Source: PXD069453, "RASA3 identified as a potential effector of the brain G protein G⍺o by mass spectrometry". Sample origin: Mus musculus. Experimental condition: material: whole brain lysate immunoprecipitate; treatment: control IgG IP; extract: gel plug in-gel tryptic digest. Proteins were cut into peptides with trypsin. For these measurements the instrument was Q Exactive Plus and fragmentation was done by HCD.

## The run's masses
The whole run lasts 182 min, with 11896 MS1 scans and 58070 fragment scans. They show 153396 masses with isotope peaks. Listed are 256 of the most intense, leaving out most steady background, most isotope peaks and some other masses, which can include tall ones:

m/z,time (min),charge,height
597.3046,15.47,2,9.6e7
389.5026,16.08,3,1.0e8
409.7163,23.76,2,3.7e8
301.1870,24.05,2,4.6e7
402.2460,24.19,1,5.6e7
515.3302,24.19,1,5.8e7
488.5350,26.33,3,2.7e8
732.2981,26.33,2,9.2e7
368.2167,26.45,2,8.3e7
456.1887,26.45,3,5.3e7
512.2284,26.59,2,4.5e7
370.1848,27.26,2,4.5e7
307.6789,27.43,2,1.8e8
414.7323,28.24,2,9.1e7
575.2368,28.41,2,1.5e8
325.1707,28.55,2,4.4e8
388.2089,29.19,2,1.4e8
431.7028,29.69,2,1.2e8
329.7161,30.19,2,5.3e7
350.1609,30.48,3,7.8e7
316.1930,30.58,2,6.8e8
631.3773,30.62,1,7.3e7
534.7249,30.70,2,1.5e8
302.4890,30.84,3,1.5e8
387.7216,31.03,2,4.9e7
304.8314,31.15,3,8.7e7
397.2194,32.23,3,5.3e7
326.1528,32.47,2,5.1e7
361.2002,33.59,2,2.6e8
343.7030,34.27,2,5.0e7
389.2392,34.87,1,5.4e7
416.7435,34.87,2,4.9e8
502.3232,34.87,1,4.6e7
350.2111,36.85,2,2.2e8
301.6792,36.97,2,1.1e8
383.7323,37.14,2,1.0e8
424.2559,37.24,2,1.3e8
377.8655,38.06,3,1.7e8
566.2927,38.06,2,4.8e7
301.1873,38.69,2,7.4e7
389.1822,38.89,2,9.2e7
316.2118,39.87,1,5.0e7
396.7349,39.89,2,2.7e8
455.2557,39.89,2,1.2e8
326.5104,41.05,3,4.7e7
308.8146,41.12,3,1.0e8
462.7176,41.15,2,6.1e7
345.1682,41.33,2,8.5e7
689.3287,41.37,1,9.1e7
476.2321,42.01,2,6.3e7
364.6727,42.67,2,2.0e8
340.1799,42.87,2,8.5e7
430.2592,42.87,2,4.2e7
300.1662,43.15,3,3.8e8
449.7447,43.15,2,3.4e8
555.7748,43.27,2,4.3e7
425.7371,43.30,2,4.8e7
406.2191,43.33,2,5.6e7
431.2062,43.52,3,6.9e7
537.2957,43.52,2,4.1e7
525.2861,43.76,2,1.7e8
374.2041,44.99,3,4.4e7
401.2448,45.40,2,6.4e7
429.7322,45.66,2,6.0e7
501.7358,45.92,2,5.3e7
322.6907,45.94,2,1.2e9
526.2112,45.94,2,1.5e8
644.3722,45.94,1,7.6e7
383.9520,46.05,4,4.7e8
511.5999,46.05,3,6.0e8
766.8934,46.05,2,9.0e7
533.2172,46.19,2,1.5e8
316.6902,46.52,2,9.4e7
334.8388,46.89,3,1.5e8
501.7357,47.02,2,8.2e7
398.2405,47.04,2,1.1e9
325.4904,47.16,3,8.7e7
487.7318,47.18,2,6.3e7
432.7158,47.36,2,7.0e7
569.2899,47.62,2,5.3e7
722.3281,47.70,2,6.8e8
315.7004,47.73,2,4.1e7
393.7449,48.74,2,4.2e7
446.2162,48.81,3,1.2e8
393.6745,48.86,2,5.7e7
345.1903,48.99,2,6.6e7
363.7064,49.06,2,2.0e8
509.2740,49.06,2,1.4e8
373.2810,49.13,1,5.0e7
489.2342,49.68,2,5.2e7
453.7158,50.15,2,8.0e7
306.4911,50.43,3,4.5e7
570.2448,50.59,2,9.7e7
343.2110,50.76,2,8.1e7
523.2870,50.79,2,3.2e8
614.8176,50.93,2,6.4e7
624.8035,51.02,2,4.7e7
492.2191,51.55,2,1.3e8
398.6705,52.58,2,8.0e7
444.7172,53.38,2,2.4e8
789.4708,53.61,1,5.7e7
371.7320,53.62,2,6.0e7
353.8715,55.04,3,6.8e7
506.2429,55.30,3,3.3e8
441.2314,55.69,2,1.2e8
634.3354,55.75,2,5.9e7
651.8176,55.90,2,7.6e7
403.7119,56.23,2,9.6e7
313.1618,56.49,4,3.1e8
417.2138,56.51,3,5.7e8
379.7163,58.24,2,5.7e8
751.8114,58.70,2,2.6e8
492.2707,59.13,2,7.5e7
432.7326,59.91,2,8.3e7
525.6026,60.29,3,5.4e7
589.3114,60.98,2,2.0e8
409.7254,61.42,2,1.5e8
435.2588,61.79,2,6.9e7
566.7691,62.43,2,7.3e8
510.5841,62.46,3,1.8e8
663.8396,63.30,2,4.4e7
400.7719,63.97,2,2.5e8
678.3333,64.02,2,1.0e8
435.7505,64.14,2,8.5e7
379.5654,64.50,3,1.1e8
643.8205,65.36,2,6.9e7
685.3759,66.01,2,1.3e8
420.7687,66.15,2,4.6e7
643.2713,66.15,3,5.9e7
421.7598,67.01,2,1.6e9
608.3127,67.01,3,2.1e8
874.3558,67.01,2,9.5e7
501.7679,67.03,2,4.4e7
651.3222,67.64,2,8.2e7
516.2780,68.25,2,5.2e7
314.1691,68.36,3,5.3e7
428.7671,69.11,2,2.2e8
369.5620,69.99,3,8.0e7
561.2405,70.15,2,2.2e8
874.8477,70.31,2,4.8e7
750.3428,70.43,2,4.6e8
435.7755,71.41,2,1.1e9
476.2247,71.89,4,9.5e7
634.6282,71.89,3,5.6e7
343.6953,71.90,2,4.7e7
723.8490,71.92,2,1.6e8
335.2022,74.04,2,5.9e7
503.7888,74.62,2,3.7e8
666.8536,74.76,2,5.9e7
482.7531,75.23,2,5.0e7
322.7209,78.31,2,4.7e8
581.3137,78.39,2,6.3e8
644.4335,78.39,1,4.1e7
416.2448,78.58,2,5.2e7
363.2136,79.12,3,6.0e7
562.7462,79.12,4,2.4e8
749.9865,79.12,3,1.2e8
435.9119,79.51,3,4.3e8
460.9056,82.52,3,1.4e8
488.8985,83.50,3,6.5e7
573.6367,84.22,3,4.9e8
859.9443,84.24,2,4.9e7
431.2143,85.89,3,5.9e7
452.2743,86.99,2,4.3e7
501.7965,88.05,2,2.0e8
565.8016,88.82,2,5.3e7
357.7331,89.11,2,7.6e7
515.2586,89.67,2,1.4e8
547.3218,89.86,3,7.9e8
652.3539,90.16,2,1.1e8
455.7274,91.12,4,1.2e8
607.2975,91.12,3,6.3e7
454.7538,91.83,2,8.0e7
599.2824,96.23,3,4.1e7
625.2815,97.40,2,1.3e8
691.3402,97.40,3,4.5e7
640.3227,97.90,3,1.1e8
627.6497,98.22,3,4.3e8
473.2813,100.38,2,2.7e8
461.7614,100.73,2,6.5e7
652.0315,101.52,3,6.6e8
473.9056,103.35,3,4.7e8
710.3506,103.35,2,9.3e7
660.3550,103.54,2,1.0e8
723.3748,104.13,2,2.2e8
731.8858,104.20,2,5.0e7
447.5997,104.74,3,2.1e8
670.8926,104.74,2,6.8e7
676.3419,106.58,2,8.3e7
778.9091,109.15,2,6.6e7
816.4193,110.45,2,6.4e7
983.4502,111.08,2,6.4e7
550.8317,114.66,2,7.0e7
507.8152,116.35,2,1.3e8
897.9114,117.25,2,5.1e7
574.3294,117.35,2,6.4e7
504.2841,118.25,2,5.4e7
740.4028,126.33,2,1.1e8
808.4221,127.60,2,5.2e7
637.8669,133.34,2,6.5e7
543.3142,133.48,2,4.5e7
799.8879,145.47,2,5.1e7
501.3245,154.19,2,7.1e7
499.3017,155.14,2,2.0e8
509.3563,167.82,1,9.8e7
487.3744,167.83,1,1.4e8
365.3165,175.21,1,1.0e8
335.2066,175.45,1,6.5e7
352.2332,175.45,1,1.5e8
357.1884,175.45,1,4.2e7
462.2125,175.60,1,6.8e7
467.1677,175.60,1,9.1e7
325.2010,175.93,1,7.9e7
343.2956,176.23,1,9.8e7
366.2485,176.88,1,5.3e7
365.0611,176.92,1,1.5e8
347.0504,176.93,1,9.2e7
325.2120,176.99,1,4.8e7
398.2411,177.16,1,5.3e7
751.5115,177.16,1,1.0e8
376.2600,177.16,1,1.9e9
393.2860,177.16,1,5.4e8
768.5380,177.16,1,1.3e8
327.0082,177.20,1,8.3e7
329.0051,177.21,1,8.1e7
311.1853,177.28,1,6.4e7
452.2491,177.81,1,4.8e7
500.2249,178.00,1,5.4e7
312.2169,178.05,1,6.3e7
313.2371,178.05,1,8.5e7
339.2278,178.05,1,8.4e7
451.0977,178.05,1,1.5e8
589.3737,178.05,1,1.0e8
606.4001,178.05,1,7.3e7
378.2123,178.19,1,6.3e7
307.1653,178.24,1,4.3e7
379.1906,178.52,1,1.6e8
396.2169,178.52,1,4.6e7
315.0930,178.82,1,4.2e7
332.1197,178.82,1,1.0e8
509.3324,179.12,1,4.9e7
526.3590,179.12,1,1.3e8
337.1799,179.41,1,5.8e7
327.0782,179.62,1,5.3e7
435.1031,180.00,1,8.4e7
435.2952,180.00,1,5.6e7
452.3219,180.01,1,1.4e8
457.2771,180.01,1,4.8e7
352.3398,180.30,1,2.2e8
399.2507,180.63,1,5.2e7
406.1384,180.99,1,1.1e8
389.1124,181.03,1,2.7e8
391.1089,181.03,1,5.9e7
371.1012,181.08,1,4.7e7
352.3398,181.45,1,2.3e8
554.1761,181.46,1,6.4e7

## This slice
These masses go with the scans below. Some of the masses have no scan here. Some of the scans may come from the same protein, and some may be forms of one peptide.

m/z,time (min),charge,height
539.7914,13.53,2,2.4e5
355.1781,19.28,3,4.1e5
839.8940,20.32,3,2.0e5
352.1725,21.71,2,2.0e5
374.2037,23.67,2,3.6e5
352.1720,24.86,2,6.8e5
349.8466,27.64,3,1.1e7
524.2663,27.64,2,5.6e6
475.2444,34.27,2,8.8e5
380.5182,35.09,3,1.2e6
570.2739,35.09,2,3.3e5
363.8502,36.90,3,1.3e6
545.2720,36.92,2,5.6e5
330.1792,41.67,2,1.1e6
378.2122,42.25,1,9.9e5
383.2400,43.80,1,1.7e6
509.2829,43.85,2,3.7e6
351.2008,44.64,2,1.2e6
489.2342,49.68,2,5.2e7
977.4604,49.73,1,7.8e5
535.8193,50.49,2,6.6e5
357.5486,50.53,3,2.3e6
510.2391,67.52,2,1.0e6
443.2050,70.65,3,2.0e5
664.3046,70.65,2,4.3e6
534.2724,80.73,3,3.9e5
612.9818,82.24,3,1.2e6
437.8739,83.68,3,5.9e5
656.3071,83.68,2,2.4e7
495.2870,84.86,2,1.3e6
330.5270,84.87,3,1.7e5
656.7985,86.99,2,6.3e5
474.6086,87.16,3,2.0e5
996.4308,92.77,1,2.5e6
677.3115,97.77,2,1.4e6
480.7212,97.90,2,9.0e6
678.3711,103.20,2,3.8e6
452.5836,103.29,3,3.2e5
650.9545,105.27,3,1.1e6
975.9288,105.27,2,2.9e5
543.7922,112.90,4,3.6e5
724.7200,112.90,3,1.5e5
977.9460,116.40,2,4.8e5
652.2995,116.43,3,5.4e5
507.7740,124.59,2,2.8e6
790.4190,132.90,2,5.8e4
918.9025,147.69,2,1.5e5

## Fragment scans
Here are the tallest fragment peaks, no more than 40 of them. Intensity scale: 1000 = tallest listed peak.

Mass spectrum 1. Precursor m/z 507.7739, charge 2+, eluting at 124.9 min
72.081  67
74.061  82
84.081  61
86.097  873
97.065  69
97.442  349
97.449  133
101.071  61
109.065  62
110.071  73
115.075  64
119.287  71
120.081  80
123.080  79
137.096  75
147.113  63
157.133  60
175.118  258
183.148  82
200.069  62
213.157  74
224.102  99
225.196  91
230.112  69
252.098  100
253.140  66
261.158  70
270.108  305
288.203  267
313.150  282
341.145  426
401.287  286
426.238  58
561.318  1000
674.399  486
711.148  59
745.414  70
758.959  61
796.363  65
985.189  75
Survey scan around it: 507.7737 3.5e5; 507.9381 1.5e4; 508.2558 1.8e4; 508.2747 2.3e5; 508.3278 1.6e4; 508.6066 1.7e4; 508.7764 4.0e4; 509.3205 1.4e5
Ions assigned: 175.118: y1, 288.203: y2, 401.287: y3, 561.318: y4, 674.399: y5, 270.108: b3, 341.145: b4, 252.098: b3-H2O, 313.150: a4, 230.112: int SAA, 86.097: L/I immonium, 101.071: Q immonium
Top candidate: [Gln->pyro-Glu]-QSAALC[Carbamidomethyl]LLR
Probability: 0.99
Next best: nothing close
Source protein: AP-2 complex subunit alpha-1 (Ap2a1, P17426) (or a close relative)

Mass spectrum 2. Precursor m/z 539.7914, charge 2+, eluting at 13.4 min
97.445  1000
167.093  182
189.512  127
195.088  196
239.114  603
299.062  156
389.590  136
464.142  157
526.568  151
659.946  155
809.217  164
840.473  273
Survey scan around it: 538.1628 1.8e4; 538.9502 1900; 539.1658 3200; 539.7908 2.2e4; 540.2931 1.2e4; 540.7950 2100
Ions assigned: 840.473: y7, 239.114: b2
Top candidate: THNIQNVPR
Probability: 0.60
Next best: nothing close
Source protein: Predicted gene 4787 (Gm4787, B2RUD9), if the peptide is right

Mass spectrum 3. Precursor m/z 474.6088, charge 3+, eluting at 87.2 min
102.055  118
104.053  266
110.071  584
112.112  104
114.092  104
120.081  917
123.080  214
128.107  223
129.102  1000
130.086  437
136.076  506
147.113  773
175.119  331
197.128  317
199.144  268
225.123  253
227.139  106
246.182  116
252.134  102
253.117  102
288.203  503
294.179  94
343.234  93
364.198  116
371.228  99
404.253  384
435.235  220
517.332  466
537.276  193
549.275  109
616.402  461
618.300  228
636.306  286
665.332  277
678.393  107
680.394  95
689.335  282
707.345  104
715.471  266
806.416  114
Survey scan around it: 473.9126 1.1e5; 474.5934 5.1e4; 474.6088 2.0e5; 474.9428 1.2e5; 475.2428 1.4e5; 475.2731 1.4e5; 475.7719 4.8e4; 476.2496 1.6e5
Ions assigned: 147.113: y1, 246.182: y2, 404.253: y4, 517.332: y5, 616.402: y6, 715.471: y7, 227.139: b2, 364.198: b3, 435.235: b4, 549.275: b5, 636.306: b6, 707.345: b7, 806.416: b8, 129.102: y1-H2O, 130.086: y1-NH3, 618.300: b6-H2O, 689.335: b7-H2O, 112.112: a1, 199.144: a2, 371.228: int VLSA, 110.071: H immonium
Top candidate: [Delta:H(2)C(2)]-LSHANSAVVLSAVK
Probability: 0.80
Next best: nothing close
Source protein: AP-2 complex subunit beta (Ap2b1, Q9DBG3) (or a close relative), if the peptide is right

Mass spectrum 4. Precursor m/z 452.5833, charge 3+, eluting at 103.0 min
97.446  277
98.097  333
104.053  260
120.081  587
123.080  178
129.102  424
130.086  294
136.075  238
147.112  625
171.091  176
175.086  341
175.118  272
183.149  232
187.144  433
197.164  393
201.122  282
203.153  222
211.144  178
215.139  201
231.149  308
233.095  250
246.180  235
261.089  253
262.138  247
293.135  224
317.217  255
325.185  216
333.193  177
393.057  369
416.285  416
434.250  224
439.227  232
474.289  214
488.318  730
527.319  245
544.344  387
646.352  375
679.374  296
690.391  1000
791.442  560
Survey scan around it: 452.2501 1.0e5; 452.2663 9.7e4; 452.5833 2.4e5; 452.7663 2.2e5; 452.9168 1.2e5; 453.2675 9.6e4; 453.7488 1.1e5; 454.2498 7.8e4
Ions assigned: 147.112: y1, 246.180: y2, 317.217: y3, 416.285: y4, 544.344: y5, 261.089: b2, 129.102: y1-H2O, 130.086: y1-NH3, 527.319: y5-NH3, 233.095: a2, 325.185: int PLN, 439.227: int PLNN, 104.053: M immonium
Top candidate: MEPLNNLQVAVK
Probability: 0.99
Next best: nothing close
Source protein: AP-2 complex subunit beta (Ap2b1, Q9DBG3) (or a close relative)

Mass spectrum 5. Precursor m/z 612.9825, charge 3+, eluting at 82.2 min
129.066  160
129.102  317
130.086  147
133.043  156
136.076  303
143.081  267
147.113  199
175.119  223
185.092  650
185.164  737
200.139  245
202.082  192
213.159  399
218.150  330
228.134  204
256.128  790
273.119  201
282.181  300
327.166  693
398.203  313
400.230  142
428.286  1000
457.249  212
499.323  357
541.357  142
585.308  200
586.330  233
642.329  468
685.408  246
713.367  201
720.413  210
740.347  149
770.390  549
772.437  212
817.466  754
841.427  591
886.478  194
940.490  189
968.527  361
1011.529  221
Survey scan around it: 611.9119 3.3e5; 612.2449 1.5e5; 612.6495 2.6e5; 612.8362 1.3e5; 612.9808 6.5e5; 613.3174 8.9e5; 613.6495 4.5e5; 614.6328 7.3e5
Ions assigned: 175.119: y1, 400.230: y4, 457.249: y5, 585.308: y7, 642.329: y8, 713.367: y9, 770.390: y10, 841.427: y11, 940.490: y12, 1011.529: y13, 185.092: b2, 256.128: b3, 327.166: b4, 398.203: b5, 228.134: a3, 129.066: int GA, 143.081: int AA, 273.119: int SGAG
Top candidate: [Acetyl]-AAAAASGAGGVAVAGAGGAGPAGR
Probability: 0.99
Next best: nothing close
Source protein: Serine/threonine-protein kinase SIK3 (Sik3, Q6P4S6)

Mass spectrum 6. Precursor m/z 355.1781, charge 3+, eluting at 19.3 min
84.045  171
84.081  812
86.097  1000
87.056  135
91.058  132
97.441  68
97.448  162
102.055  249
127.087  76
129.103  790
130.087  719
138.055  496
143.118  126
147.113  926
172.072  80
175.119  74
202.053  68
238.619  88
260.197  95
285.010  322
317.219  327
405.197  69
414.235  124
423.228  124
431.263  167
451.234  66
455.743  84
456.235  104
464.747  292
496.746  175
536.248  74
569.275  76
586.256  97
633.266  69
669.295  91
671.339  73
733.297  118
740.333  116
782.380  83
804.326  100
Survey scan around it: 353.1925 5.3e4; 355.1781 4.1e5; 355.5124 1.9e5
Ions assigned: 147.113: y1, 260.197: y2, 317.219: y3, 431.263: y4, 423.228: y7++, 496.746: y8++, 633.266: b5, 804.326: b7, 129.103: y1-H2O, 130.087: y1-NH3, 414.235: y4-NH3, 671.339: y6-H2O, 464.747: y8-CH4SO++, 740.333: b7-CH4SO, 172.072: int NG, 84.045: E-H2O immonium, 84.081: K-NH3 immonium, 86.097: L/I immonium, 87.056: N immonium, 102.055: E immonium
Top candidate: AM[Oxidation]REENGLK
Probability: 0.99
Next best: nothing close
Source protein: Glutamine synthetase (Glul, P15105)

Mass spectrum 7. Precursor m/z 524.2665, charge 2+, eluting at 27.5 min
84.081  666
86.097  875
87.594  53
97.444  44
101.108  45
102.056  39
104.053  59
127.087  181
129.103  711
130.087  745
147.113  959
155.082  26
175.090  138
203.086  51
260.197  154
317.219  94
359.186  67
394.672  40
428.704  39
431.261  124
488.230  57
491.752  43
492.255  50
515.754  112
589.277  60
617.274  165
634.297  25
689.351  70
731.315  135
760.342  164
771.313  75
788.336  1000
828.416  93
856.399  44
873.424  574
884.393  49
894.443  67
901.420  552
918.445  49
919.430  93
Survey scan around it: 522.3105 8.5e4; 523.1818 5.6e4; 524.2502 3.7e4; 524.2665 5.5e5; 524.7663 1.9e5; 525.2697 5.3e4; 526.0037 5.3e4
Compared with scan 6, the neutral mass is about 15.99 Da lighter. Recurring here: that scan's y1, y2, y3 and y4. Moved by the same mass: that scan's b5 to 617.274, b7 to 788.336.
Ions assigned: 147.113: y1, 260.197: y2, 317.219: y3, 431.261: y4, 689.351: y6, 203.086: b2, 359.186: b3, 488.230: b4, 617.274: b5, 731.315: b6, 788.336: b7, 394.672: b7++, 901.420: b8, 129.103: y1-H2O, 130.087: y1-NH3, 828.416: y7-NH3, 771.313: b7-NH3, 884.393: b8-NH3, 175.090: a2, 589.277: a5, 760.342: a7, 873.424: a8, 515.754: precursor-NH3++, 84.081: K-NH3 immonium, 86.097: L/I immonium, 101.108: K immonium, 102.056: E immonium, 104.053: M immonium
Top candidate: AMREENGLK
Probability: 0.99
Next best: nothing close
Source protein: Glutamine synthetase (Glul, P15105)

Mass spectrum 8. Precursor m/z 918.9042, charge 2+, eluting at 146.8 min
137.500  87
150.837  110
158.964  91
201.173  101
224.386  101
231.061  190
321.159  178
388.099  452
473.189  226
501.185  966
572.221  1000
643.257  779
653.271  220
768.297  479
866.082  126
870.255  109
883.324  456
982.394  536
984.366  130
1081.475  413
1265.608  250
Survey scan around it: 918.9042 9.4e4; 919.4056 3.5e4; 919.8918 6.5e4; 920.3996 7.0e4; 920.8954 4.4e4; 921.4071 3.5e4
Ions assigned: no assignments
Top candidate: unassigned

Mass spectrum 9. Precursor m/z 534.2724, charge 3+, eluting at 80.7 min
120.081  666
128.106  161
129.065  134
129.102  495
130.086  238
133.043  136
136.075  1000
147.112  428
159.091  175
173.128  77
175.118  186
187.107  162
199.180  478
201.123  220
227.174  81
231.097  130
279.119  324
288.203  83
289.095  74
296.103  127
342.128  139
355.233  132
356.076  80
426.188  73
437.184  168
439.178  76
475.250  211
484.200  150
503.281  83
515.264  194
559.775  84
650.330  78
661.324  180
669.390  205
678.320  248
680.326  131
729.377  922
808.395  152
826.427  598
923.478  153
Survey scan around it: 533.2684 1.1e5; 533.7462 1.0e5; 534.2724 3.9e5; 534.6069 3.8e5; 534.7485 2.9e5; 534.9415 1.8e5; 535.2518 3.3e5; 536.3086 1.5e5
Ions assigned: 147.112: y1, 503.281: y5, 729.377: y7, 826.427: y8, 923.478: y9, 227.174: b2, 355.233: b3, 515.264: b4, 678.320: b5, 129.102: y1-H2O, 130.086: y1-NH3, 199.180: a2, 650.330: a5, 289.095: int QC[Carbamidomethyl], 342.128: int PED, 439.178: int PPED, 484.200: int PEDAA, 133.043: C(cam) immonium, 136.075: Y immonium
Top candidate: LLQC[Carbamidomethyl]YPPPEDAAVK
Probability: 0.99
Next best: nothing close
Source protein: AP-2 complex subunit alpha-1 (Ap2a1, P17426)

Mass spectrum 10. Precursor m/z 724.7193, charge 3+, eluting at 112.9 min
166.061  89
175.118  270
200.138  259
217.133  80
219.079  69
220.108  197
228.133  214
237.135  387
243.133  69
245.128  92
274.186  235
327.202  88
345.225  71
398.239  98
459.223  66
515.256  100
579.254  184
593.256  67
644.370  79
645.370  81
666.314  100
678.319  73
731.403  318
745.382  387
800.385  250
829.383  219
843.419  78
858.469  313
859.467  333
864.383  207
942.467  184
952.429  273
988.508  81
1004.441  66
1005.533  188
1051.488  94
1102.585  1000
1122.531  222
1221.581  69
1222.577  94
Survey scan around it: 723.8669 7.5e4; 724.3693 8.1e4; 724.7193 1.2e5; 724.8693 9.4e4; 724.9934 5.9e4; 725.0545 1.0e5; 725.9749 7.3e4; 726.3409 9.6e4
Ions assigned: 175.118: y1, 274.186: y2, 745.382: y7, 858.469: y8, 1005.533: y9, 1102.585: y10, 237.135: b2, 666.314: b6, 829.383: b7, 942.467: b8, 988.508: y9-NH3, 200.138: int NI-CO, 217.133: int PF-CO, 228.133: int NI, 245.128: int PF, 859.467: y8 iso1
Top candidate: VHDSNIYIKPFLSSAPEVR
Probability: 0.99
Next best: nothing close
Source protein: Protein phosphatase 1H (Ppm1h, Q3UYC0)

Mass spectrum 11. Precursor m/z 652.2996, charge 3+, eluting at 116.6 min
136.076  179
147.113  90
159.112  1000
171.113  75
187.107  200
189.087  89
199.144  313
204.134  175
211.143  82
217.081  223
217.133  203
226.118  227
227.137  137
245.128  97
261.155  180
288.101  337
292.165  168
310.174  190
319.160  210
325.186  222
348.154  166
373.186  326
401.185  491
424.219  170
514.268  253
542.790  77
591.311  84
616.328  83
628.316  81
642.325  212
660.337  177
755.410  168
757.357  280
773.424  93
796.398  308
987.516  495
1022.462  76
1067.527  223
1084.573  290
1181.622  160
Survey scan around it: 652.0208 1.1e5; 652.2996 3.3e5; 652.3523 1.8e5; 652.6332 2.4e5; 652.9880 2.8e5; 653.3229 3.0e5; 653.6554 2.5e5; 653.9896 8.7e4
Ions assigned: 261.155: y2, 424.219: y3, 796.398: y6, 288.101: b2, 401.185: b3, 514.268: b4, 628.316: b5, 757.357: b6, 1022.462: y8-H2O, 373.186: a3, 136.076: Y immonium
Top candidate: [Delta:H(2)C(2)]-TC[Carbamidomethyl]LLNETGDEPFQYKN
Probability: 0.90
Next best: nothing close
Source protein: Glutamine synthetase (Glul, P15105)

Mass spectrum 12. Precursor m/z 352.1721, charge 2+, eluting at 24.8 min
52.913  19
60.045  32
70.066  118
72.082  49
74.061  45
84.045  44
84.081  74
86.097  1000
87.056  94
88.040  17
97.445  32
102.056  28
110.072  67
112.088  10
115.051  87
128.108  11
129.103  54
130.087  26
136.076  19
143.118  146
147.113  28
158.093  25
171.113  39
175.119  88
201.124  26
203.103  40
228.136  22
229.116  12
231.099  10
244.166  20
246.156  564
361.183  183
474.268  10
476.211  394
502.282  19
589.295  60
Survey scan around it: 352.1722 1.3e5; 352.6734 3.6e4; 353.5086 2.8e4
Ions assigned: 175.119: y1, 246.156: y2, 361.183: y3, 476.211: y4, 589.295: y5, 115.051: b2, 228.136: b3, 158.093: y1-NH3, 87.056: a2, 143.118: int GL-CO, 171.113: int GL, 86.097: L/I immonium, 88.040: D immonium, 112.088: R-NH3 immonium
Top candidate: GGLDN[Deamidated]AR
Probability: 0.99
Next best: nothing close
Source protein: Glutamine synthetase (Glul, P15105)

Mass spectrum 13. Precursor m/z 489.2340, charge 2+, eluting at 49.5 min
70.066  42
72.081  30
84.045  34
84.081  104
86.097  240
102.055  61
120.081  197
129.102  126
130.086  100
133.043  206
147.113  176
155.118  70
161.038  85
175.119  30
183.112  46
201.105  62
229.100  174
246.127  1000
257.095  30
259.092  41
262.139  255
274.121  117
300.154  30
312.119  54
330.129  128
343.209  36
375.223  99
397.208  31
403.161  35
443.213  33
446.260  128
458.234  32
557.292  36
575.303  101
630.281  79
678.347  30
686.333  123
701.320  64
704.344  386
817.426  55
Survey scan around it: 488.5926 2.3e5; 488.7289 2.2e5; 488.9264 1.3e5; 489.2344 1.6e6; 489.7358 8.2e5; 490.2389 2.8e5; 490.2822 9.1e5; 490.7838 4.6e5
Ions assigned: 147.113: y1, 262.139: y2, 375.223: y3, 446.260: y4, 575.303: y5, 704.344: y6, 817.426: y7, 274.121: b2, 403.161: b3, 129.102: y1-H2O, 130.086: y1-NH3, 557.292: y5-H2O, 686.333: y6-H2O, 133.043: a1, 246.127: a2, 259.092: int EE, 300.154: int AID, 312.119: int EEA-H2O, 330.129: int EEA, 443.213: int IEEA, 84.045: E-H2O immonium, 84.081: K-NH3 immonium, 86.097: L/I immonium, 102.055: E immonium
Top candidate: C[Carbamidomethyl]IEEAIDK
Probability: 0.99
Next best: nothing close
Source protein: Glutamine synthetase (Glul, P15105)

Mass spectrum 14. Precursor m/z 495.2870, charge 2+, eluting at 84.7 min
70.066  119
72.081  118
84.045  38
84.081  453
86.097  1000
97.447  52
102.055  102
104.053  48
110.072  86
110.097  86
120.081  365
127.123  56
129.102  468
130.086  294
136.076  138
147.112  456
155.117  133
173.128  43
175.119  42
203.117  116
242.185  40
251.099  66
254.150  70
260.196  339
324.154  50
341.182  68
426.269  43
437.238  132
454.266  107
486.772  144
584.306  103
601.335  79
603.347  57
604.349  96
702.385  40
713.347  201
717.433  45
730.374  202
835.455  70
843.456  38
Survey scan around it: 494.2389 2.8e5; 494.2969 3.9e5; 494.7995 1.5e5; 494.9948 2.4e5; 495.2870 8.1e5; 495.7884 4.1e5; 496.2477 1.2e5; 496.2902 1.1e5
Ions assigned: 147.112: y1, 260.196: y2, 835.455: y7, 155.117: b1, 341.182: b3, 454.266: b4, 601.335: b5, 730.374: b6, 843.456: b7, 129.102: y1-H2O, 130.086: y1-NH3, 242.185: y2-H2O, 324.154: b3-NH3, 437.238: b4-NH3, 584.306: b5-NH3, 713.347: b6-NH3, 127.123: a1, 426.269: a4, 702.385: a6, 486.772: precursor-NH3++, 84.045: E-H2O immonium, 84.081: K-NH3 immonium, 86.097: L/I immonium, 102.055: E immonium, 120.081: F immonium
Top candidate: [Delta:H(2)C(2)]-KGEIFELK
Probability: 0.90
Next best: nothing close
Source protein: AP-2 complex subunit beta (Ap2b1, Q9DBG3) (or a close relative)

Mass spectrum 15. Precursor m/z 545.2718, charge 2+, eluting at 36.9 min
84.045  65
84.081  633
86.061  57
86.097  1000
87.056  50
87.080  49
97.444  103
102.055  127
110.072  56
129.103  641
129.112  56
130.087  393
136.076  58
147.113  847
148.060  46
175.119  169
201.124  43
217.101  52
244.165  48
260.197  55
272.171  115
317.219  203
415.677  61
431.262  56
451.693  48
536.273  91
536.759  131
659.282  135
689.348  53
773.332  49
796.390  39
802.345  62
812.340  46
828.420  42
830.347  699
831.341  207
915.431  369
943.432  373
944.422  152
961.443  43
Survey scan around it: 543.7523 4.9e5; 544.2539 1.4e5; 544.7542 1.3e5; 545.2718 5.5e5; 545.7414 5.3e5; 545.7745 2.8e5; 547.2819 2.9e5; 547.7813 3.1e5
Against scan 6, the neutral mass is about 26.02 Da heavier. Shared peaks include scan 6's y1, y2, y3 and y4. Shifted by that mass: scan 6's b5 to 659.282, b7 to 830.347.
Ions assigned: 147.113: y1, 260.197: y2, 317.219: y3, 431.262: y4, 689.348: y6, 659.282: b5, 773.332: b6, 830.347: b7, 415.677: b7++, 943.432: b8, 129.103: y1-H2O, 130.087: y1-NH3, 828.420: y7-NH3, 812.340: b7-H2O, 217.101: a2, 915.431: a8, 536.273: precursor-H2O++, 536.759: precursor-NH3++, 84.045: E-H2O immonium, 84.081: K-NH3 immonium, 86.097: L/I immonium, 87.056: N immonium, 102.055: E immonium
Top candidate: [Delta:H(2)C(2)]-AM[Oxidation]REENGLK
Probability: 0.90
Next best: nothing close
Source protein: Glutamine synthetase (Glul, P15105)

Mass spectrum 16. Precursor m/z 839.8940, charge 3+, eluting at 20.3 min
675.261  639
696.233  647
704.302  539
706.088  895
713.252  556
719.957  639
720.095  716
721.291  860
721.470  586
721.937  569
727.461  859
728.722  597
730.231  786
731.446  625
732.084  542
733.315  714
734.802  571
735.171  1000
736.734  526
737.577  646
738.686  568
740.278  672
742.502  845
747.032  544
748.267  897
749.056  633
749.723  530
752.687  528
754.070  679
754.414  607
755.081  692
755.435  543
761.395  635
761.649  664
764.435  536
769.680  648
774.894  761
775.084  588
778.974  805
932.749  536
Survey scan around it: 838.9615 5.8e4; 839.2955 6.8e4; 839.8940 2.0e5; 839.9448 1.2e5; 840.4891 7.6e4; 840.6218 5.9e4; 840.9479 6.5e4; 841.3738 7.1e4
Ions assigned: no assignments
Top candidate: unidentified

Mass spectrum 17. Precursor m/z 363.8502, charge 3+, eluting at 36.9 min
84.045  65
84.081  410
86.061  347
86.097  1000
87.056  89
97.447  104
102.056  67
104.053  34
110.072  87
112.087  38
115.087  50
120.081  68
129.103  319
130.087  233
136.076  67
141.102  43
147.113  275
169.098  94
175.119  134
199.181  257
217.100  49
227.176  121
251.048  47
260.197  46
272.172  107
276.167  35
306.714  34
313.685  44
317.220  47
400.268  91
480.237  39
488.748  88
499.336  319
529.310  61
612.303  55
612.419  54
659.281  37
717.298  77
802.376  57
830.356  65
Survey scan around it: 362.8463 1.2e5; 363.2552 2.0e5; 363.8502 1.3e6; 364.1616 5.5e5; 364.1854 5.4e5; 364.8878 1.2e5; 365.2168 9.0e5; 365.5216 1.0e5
Same neutral mass as scan 15, at another charge and at about the same time. Recurring here: scan 15's b5, b7, y1, y2 and y3.
Ions assigned: 147.113: y1, 260.197: y2, 317.220: y3, 659.281: b5, 830.356: b7, 129.103: y1-H2O, 130.087: y1-NH3, 217.100: a2, 84.045: E-H2O immonium, 84.081: K-NH3 immonium, 86.097: L/I immonium, 87.056: N immonium, 102.056: E immonium, 104.053: M immonium, 112.087: R-NH3 immonium
Top candidate: [Delta:H(2)C(2)]-AM[Oxidation]REENGLK
Probability: 0.80
Next best: nothing close
Source protein: Glutamine synthetase (Glul, P15105), if the peptide is right

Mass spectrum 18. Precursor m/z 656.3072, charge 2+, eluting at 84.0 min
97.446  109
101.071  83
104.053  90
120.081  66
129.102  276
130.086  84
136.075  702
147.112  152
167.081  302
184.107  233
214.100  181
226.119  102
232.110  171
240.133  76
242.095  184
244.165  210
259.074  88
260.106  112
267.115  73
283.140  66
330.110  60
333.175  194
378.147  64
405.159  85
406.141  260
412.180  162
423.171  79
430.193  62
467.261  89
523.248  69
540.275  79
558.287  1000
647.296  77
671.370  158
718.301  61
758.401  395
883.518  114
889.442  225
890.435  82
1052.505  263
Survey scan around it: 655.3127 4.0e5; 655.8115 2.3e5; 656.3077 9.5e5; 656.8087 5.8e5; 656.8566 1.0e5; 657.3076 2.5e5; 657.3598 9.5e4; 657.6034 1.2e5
Ions assigned: 147.112: y1, 333.175: y3, 558.287: y5, 671.370: y6, 758.401: y7, 889.442: y8, 1052.505: y9, 260.106: b2, 423.171: b3, 129.102: y1-H2O, 130.086: y1-NH3, 540.275: y5-H2O, 242.095: b2-H2O, 405.159: b3-H2O, 406.141: b3-NH3, 101.071: a1, 232.110: a2, 647.296: precursor-H2O++, 226.119: int PQ, 283.140: int PQG, 412.180: int PQGE, 104.053: M immonium, 136.075: Y immonium
Top candidate: QMYMSLPQGEK
Probability: 0.99
Next best: nothing close
Source protein: Glutamine synthetase (Glul, P15105)

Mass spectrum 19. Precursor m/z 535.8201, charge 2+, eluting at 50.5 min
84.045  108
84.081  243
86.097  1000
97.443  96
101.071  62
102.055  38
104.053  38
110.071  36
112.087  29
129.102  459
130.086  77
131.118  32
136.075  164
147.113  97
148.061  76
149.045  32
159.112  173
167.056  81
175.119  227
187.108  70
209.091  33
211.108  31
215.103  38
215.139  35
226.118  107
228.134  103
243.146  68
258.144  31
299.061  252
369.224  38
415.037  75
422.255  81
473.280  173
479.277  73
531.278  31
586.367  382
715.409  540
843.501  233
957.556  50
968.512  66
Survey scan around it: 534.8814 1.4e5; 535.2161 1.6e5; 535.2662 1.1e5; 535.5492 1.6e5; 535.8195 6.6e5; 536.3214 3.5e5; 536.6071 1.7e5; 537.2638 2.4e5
Ions assigned: 175.119: y1, 473.280: y4, 586.367: y5, 715.409: y6, 843.501: y7, 422.255: y7++, 479.277: y8++, 228.134: b2, 211.108: b2-NH3, 243.146: int NK, 258.144: int KE, 84.045: E-H2O immonium, 84.081: K-NH3 immonium, 86.097: L/I immonium, 102.055: E immonium, 112.087: R-NH3 immonium
Top candidate: INKELANIR
Probability: 0.99
Next best: nothing close
Source protein: AP-2 complex subunit alpha-1 (Ap2a1, P17426) (or a close relative)

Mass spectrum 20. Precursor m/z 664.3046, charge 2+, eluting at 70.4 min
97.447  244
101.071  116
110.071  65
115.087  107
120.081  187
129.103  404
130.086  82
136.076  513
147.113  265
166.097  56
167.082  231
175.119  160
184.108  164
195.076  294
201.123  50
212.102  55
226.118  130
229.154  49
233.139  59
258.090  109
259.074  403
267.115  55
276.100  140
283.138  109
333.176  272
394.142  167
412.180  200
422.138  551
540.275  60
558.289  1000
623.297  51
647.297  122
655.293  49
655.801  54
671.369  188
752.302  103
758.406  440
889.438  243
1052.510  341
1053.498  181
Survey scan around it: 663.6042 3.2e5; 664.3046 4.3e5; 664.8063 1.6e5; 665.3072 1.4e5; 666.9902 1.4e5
Against scan 18, this peptide measures about 15.99 Da heavier. Shared peaks include that scan's y1, y3, y5, y6, y7, y8 and y9. Shifted by that mass: that scan's b2 to 276.100.
Ions assigned: 147.113: y1, 333.176: y3, 558.289: y5, 671.369: y6, 758.406: y7, 889.438: y8, 1052.510: y9, 276.100: b2, 129.103: y1-H2O, 130.086: y1-NH3, 540.275: y5-H2O, 212.102: b2-CH4SO, 258.090: b2-H2O, 259.074: b2-NH3, 422.138: b3-NH3, 752.302: b6-H2O, 101.071: a1, 655.293: precursor-H2O++, 655.801: precursor-NH3++, 201.123: int SL, 226.118: int PQ, 283.138: int PQG, 412.180: int PQGE, 136.076: Y immonium
Top candidate: QM[Oxidation]YMSLPQGEK
Probability: 0.99
Next best: nothing close
Source protein: Glutamine synthetase (Glul, P15105)

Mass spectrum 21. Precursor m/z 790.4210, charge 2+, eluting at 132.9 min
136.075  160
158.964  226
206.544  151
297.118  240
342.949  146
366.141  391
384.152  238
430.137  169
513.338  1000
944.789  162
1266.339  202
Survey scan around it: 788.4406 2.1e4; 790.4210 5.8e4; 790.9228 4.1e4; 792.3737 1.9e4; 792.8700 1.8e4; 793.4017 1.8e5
Ions assigned: 513.338: y5, 297.118: b3, 384.152: b4, 366.141: b4-H2O
Top candidate: [Gln->pyro-Glu]-QGQSLGDLDGIPVAVK
Probability: 0.60
Next best: nothing close
Source protein: Glutamyl-tRNA(Gln) amidotransferase subunit A, mitochondrial (Qrsl1, Q9CZN8), if the peptide is right

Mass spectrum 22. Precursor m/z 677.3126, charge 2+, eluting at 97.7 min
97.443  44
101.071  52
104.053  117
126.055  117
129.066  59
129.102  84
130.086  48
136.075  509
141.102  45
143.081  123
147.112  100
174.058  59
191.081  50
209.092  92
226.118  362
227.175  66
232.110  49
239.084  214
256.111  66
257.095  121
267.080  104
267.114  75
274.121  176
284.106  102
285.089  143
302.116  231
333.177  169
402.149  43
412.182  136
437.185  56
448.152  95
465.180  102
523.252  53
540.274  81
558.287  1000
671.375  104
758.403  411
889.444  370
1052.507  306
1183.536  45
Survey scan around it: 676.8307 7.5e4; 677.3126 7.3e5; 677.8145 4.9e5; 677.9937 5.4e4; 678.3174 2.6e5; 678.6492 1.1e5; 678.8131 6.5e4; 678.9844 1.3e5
Compared with scan 18, the neutral mass is about 42.01 Da heavier. The peaks in common include scan 18's y1, y3, y5, y6, y7, y8 and y9. Shifted by that mass: that scan's b2 to 302.116, b3 to 465.180.
Ions assigned: 147.112: y1, 333.177: y3, 558.287: y5, 671.375: y6, 758.403: y7, 889.444: y8, 1052.507: y9, 1183.536: y10, 302.116: b2, 465.180: b3, 129.102: y1-H2O, 130.086: y1-NH3, 540.274: y5-H2O, 284.106: b2-H2O, 285.089: b2-NH3, 448.152: b3-NH3, 143.081: a1, 274.121: a2, 437.185: a3, 226.118: int PQ, 412.182: int PQGE, 101.071: Q immonium, 104.053: M immonium, 136.075: Y immonium
Top candidate: [Acetyl]-QMYMSLPQGEK
Probability: 0.60
Next best: nothing close
Source protein: Glutamine synthetase (Glul, P15105), if the peptide is right

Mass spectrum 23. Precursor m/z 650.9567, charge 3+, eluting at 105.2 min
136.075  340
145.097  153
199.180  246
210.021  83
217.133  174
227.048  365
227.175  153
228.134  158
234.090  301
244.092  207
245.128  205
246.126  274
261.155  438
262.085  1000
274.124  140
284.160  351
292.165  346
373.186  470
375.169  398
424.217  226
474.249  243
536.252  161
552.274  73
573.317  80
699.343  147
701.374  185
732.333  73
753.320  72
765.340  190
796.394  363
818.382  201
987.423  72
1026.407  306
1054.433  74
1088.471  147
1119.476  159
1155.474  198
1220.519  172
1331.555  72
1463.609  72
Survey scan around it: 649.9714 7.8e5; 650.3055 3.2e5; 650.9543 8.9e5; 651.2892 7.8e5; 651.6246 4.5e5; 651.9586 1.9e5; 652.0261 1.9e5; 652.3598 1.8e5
Against scan 11, the neutral mass is about 4.03 Da lighter. Recurring here: scan 11's y2, y3 and y6.
Ions assigned: 261.155: y2, 424.217: y3, 552.274: y4, 699.343: y5, 796.394: y6, 1119.476: y9, 1220.519: y10, 1463.609: y12, 262.085: b2, 375.169: b3, 1331.555: y11-H2O, 234.090: a2, 199.180: int LL-CO, 217.133: int PF-CO, 227.175: int LL, 228.134: int LN, 244.092: int NE, 245.128: int PF, 246.126: int C[Carbamidomethyl]L-CO, 274.124: int C[Carbamidomethyl]L, 292.165: int YK, 373.186: int PFQ, 536.252: int PFQY, 136.075: Y immonium
Top candidate: TC[Carbamidomethyl]LLNETGDEPFQYKN plus a sodium ion in place of a proton (+21.982 Da), site not determined
Probability: 0.90
Next best: nothing close
Source protein: Glutamine synthetase (Glul, P15105)

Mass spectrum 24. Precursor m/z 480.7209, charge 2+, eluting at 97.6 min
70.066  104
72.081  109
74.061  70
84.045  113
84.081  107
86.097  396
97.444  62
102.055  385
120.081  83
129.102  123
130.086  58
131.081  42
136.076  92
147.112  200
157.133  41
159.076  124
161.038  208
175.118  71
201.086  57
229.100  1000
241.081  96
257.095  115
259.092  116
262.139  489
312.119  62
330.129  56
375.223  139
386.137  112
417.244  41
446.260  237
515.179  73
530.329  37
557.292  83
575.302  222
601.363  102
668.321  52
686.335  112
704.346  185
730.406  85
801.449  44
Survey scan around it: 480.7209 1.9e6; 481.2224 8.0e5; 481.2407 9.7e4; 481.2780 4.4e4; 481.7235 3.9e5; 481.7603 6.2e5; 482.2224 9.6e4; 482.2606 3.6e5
Relative to scan 13, this peptide measures about 17.03 Da lighter. Shared peaks include that scan's y1, y2, y3, y4, y5 and y6. Moved by the same mass: scan 13's b2 to 257.095, b3 to 386.137.
Ions assigned: 147.112: y1, 262.139: y2, 375.223: y3, 446.260: y4, 575.302: y5, 704.346: y6, 257.095: b2, 386.137: b3, 515.179: b4, 129.102: y1-H2O, 130.086: y1-NH3, 557.292: y5-H2O, 686.335: y6-H2O, 229.100: a2, 201.086: int EA, 241.081: int EE-H2O, 259.092: int EE, 312.119: int EEA-H2O, 330.129: int EEA, 84.045: E-H2O immonium, 84.081: K-NH3 immonium, 86.097: L/I immonium, 102.055: E immonium
Top candidate: C[Pyro-carbamidomethyl]IEEAIDK
Probability: 0.75
Next best: nothing close
Source protein: Glutamine synthetase (Glul, P15105), if the peptide is right

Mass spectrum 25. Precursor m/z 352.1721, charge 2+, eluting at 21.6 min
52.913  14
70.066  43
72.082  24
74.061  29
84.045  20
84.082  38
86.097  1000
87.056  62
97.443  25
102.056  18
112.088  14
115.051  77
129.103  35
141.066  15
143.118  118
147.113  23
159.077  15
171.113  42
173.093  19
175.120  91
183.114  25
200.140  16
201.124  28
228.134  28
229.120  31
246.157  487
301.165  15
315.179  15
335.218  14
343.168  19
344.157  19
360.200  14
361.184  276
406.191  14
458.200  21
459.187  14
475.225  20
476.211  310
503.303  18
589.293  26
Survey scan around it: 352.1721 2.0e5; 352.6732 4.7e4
Same precursor as scan 12, but 3 min earlier. Shared peaks include that scan's b2, b3, y1, y2, y3, y4 and y5.
Ions assigned: 175.120: y1, 246.157: y2, 361.184: y3, 476.211: y4, 589.293: y5, 115.051: b2, 228.134: b3, 343.168: b4, 344.157: y3-NH3, 458.200: y4-H2O, 459.187: y4-NH3, 87.056: a2, 200.140: a3, 143.118: int GL-CO, 171.113: int GL, 201.124: int LD-CO, 229.120: int LD, 86.097: L/I immonium, 112.088: R-NH3 immonium
Top candidate: GGLDN[Deamidated]AR
Probability: 0.99
Next best: nothing close
Source protein: Glutamine synthetase (Glul, P15105)

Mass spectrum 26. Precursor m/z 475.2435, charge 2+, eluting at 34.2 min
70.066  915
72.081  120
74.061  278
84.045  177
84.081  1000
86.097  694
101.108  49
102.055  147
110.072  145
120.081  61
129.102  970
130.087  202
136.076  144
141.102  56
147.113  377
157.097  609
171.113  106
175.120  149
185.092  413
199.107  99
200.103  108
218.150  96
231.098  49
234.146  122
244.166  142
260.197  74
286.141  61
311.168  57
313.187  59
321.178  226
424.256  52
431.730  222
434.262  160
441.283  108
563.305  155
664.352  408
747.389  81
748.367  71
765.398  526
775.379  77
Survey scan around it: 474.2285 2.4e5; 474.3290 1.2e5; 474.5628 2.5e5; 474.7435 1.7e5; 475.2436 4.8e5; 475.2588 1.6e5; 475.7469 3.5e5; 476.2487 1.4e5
Ions assigned: 147.113: y1, 234.146: y2, 321.178: y3, 434.262: y4, 563.305: y5, 664.352: y6, 765.398: y7, 431.730: y8++, 185.092: b2, 286.141: b3, 129.102: y1-H2O, 130.087: y1-NH3, 747.389: y7-H2O, 748.367: y7-NH3, 157.097: a2, 171.113: int PT-CO, 199.107: int PT, 231.098: int TE, 70.066: P immonium, 74.061: T immonium, 84.045: E-H2O immonium, 84.081: K-NH3 immonium, 86.097: L/I immonium, 101.108: K immonium, 102.055: E immonium
Top candidate: SPTTELSSK
Probability: 0.99
Next best: nothing close
Source protein: WAS/WASL-interacting protein family member 3 (Wipf3, P0C7L0)

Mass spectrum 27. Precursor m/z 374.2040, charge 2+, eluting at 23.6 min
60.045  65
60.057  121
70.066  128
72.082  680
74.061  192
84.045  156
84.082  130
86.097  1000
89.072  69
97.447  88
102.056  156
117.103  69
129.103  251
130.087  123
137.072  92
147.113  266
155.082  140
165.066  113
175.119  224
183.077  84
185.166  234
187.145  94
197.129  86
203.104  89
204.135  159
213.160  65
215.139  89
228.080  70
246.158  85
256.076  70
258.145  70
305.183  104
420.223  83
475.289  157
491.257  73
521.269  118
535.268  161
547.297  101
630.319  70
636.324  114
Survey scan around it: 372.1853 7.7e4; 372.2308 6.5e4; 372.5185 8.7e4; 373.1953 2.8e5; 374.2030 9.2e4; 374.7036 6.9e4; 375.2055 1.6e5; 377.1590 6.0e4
Ions assigned: 147.113: y1, 204.135: y2, 305.183: y3, 258.145: b3, 129.103: y1-H2O, 130.087: y1-NH3, 630.319: y7-H2O, 72.082: V immonium, 74.061: T immonium, 84.082: K-NH3 immonium
Top candidate: VTGANTGK
Probability: 0.95
Next best: nothing close
Source protein: Ribosomal protein S6 kinase beta-1 (Rps6kb1, Q8BSK8)

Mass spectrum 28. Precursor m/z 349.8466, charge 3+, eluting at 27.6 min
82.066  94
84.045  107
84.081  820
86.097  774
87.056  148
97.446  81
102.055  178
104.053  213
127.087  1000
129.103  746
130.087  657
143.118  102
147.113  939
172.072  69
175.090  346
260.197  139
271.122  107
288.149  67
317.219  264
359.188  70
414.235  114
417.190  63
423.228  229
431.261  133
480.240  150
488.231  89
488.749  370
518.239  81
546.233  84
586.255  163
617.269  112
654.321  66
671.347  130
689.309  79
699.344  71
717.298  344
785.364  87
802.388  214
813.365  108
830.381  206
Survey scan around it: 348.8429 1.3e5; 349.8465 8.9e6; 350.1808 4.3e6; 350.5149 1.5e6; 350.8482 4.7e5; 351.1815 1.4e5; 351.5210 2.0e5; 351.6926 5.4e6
Same neutral mass as scan 7, at another charge and at about the same time. Shared peaks include scan 7's b3, b4, b5, y1, y2, y3 and y4.
Ions assigned: 147.113: y1, 260.197: y2, 317.219: y3, 431.261: y4, 423.228: y7++, 488.749: y8++, 359.188: b3, 488.231: b4, 617.269: b5, 129.103: y1-H2O, 130.087: y1-NH3, 414.235: y4-NH3, 480.240: y8-NH3++, 175.090: a2, 172.072: int NG, 288.149: int MR, 417.190: int MRE, 546.233: int MREE, 84.045: E-H2O immonium, 84.081: K-NH3 immonium, 86.097: L/I immonium, 87.056: N immonium, 102.055: E immonium, 104.053: M immonium
Top candidate: AMREENGLK
Probability: 0.99
Next best: nothing close
Source protein: Glutamine synthetase (Glul, P15105)

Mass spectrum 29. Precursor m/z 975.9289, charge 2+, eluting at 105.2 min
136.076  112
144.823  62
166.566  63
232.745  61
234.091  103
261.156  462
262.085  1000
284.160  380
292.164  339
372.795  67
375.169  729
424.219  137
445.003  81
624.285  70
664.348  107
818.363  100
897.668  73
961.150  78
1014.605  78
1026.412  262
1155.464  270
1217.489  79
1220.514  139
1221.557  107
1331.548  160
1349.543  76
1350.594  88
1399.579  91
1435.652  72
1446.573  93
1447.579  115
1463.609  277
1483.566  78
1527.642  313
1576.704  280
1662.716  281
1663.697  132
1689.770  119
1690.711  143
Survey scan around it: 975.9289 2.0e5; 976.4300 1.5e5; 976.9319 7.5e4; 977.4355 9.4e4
The same neutral mass as scan 23, at another charge and at about the same time. A modification may sit on another residue here, which would move the fragments between the two sites. The peaks in common include scan 23's b2, b3, y2, y3, y10 and y12.
Ions assigned: 261.156: y2, 424.219: y3, 1220.514: y10, 1349.543: y11, 1463.609: y12, 1576.704: y13, 1689.770: y14, 262.085: b2, 375.169: b3, 1026.412: b9, 1155.464: b10, 1399.579: b12, 1527.642: b13, 1690.711: b14, 1331.548: y11-H2O, 1446.573: y12-NH3, 234.091: a2, 1662.716: a14, 292.164: int YK, 664.348: int PFQYK, 136.076: Y immonium, 1447.579: y12-NH3 iso1
Top candidate: TC[Carbamidomethyl]LLNETGDEPFQYKN + a sodium ion in place of a proton (+21.982 Da) (site open)
Probability: 0.90
Next best: nothing close
Source protein: Glutamine synthetase (Glul, P15105)

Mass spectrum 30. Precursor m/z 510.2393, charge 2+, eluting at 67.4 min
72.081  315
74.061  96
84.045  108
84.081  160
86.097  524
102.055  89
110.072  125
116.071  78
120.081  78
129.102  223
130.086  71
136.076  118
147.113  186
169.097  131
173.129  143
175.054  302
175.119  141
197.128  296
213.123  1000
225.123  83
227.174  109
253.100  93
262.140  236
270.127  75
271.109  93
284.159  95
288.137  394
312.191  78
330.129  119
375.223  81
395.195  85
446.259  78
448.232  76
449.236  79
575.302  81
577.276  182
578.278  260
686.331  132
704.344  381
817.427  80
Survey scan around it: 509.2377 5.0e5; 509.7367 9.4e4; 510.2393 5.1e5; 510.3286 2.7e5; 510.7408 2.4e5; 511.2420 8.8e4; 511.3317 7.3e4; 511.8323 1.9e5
Against scan 13, the neutral mass is about 42.01 Da heavier. Recurring here: scan 13's y1, y2, y3, y4, y5, y6 and y7.
Ions assigned: 147.113: y1, 262.140: y2, 375.223: y3, 446.259: y4, 575.302: y5, 704.344: y6, 817.427: y7, 129.102: y1-H2O, 130.086: y1-NH3, 686.331: y6-H2O, 175.054: a1, 288.137: a2, 330.129: int EEA, 84.045: E-H2O immonium, 84.081: K-NH3 immonium, 86.097: L/I immonium, 102.055: E immonium
Top candidate: [Acetyl]-C[Carbamidomethyl]IEEAIDK
Probability: 0.90
Next best: nothing close
Source protein: Glutamine synthetase (Glul, P15105)

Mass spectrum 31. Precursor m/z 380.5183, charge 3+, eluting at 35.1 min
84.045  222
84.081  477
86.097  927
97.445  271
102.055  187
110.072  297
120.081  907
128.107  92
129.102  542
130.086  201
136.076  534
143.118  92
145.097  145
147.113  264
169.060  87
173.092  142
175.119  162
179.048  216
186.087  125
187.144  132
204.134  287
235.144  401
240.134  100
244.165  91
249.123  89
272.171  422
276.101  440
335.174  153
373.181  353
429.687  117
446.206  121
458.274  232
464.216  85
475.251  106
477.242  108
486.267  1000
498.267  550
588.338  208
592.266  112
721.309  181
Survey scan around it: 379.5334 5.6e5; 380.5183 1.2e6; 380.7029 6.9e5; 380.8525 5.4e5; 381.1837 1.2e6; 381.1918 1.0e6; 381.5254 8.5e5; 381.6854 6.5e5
Ions assigned: 147.113: y1, 204.134: y2, 335.174: y3, 464.216: y4, 129.102: y1-H2O, 130.086: y1-NH3, 446.206: y4-H2O, 249.123: a2, 84.045: E-H2O immonium, 84.081: K-NH3 immonium, 102.055: E immonium, 120.081: F immonium
Top candidate: FEKEAAEMGK
Probability: 0.90
Next best: nothing close
Source protein: Elongation factor 1-alpha 1 (Eef1a1, P10126) (or a close relative)

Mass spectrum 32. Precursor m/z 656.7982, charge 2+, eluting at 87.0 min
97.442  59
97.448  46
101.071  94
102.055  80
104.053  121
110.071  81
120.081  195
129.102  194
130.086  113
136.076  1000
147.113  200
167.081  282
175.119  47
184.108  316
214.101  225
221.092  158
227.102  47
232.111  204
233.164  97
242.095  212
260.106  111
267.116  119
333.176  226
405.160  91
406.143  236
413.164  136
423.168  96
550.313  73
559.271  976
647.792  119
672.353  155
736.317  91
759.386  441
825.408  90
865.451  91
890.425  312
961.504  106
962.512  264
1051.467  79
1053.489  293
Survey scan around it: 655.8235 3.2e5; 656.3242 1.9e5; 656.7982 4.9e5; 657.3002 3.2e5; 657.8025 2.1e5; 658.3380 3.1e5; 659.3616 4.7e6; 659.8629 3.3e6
Relative to scan 18, the neutral mass is about 0.98 Da heavier. The peaks in common include that scan's b2, b3, y1 and y3. Moved by the same mass: scan 18's y5 to 559.271, y6 to 672.353, y7 to 759.386, y8 to 890.425, y9 to 1053.489.
Ions assigned: 147.113: y1, 333.176: y3, 559.271: y5, 672.353: y6, 759.386: y7, 890.425: y8, 1053.489: y9, 260.106: b2, 423.168: b3, 129.102: y1-H2O, 130.086: y1-NH3, 242.095: b2-H2O, 405.160: b3-H2O, 406.143: b3-NH3, 736.317: b6-H2O, 101.071: a1, 232.111: a2, 647.792: precursor-H2O++, 227.102: int PQ[Deamidated], 413.164: int PQ[Deamidated]GE, 102.055: E immonium, 104.053: M immonium, 136.076: Y immonium
Top candidate: QMYMSLPQ[Deamidated]GEK
Probability: 0.98
Next best: nothing close
Source protein: Glutamine synthetase (Glul, P15105)

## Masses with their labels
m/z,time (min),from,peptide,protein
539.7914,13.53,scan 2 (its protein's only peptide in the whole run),THNIQNVPR (uncertain),"Predicted gene 4787 (B2RUD9), if the peptide is right (rests on one peptide)"
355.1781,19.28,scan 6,AM[Oxidation]REENGLK,Glul
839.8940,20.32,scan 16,not assigned,-
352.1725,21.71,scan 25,GGLDN[Deamidated]AR,Glul
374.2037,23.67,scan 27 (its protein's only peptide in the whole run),VTGANTGK,Rps6kb1 (rests on one peptide)
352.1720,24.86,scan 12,GGLDN[Deamidated]AR,Glul
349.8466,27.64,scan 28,AMREENGLK,Glul
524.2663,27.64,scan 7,AMREENGLK,Glul
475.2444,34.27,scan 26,SPTTELSSK,Wipf3
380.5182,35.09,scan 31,FEKEAAEMGK,Eef1a1 (or a close relative)
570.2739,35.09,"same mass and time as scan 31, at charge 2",FEKEAAEMGK,Eef1a1 (or a close relative)
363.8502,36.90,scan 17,[Delta:H(2)C(2)]-AM[Oxidation]REENGLK (uncertain),"Glul, if the peptide is right"
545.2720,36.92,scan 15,[Delta:H(2)C(2)]-AM[Oxidation]REENGLK,Glul
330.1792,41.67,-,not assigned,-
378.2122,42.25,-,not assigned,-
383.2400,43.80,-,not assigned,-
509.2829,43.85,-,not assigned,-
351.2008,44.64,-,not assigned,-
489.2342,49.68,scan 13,C[Carbamidomethyl]IEEAIDK,Glul
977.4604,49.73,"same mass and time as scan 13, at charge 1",C[Carbamidomethyl]IEEAIDK,Glul
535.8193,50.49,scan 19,INKELANIR,Ap2a1 (or a close relative)
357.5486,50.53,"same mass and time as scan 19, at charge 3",INKELANIR,Ap2a1 (or a close relative)
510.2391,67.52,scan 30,[Acetyl]-C[Carbamidomethyl]IEEAIDK,Glul
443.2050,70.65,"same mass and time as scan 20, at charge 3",QM[Oxidation]YMSLPQGEK,Glul
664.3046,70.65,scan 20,QM[Oxidation]YMSLPQGEK,Glul
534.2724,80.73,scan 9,LLQC[Carbamidomethyl]YPPPEDAAVK,Ap2a1
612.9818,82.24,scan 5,[Acetyl]-AAAAASGAGGVAVAGAGGAGPAGR,Sik3
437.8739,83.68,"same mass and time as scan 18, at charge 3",QMYMSLPQGEK,Glul
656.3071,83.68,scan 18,QMYMSLPQGEK,Glul
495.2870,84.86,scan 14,[Delta:H(2)C(2)]-KGEIFELK,Ap2b1 (or a close relative)
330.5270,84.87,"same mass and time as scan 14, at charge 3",[Delta:H(2)C(2)]-KGEIFELK,Ap2b1 (or a close relative)
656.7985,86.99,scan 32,QMYMSLPQ[Deamidated]GEK,Glul
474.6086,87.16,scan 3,[Delta:H(2)C(2)]-LSHANSAVVLSAVK (uncertain),"Ap2b1 (or a close relative), if the peptide is right"
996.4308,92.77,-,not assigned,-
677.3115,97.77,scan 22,[Acetyl]-QMYMSLPQGEK (uncertain),"Glul, if the peptide is right"
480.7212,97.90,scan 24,C[Pyro-carbamidomethyl]IEEAIDK (uncertain),"Glul, if the peptide is right"
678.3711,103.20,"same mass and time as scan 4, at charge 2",MEPLNNLQVAVK,Ap2b1 (or a close relative)
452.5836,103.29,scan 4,MEPLNNLQVAVK,Ap2b1 (or a close relative)
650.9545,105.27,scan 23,TC[Carbamidomethyl]LLNETGDEPFQYKN + a sodium ion in place of a proton (+21.982 Da) (site open),Glul
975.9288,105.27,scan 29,"TC[Carbamidomethyl]LLNETGDEPFQYKN and a sodium ion in place of a proton (+21.982 Da), position not fixed by the fragments",Glul
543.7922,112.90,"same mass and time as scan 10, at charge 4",VHDSNIYIKPFLSSAPEVR,Ppm1h
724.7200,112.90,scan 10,VHDSNIYIKPFLSSAPEVR,Ppm1h
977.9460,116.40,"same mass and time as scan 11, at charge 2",[Delta:H(2)C(2)]-TC[Carbamidomethyl]LLNETGDEPFQYKN,Glul
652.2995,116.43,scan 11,[Delta:H(2)C(2)]-TC[Carbamidomethyl]LLNETGDEPFQYKN,Glul
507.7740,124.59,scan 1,[Gln->pyro-Glu]-QSAALC[Carbamidomethyl]LLR,Ap2a1 (or a close relative)
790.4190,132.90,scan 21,[Gln->pyro-Glu]-QGQSLGDLDGIPVAVK (uncertain),"Qrsl1, if the peptide is right"
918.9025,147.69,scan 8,not assigned,-

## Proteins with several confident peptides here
- Scans 1, 9 and 19: 3 peptides of AP-2 complex subunit alpha-1 (Ap2a1, P17426). These scans cover residues 33-41, 166-174 and 264-277 of its 977 residues. 2 of the peptides could also come from a close relative.
- Scans 4 and 14: 2 peptides of AP-2 complex subunit beta (Ap2b1, Q9DBG3). These scans cover residues 12-19 and 797-808 of its 937 residues. Each could also come from a close relative. Scan 3 may belong here too.
- Scans 6, 7, 11, 12, 13, 15, 18, 20, 23, 25, 28, 29, 30 and 32: 5 peptides of Glutamine synthetase (Glul, P15105). These scans cover residues 15-25, 260-276, 292-298 and 358-373 of its 373 residues. Scans 17, 22 and 24 may belong here too.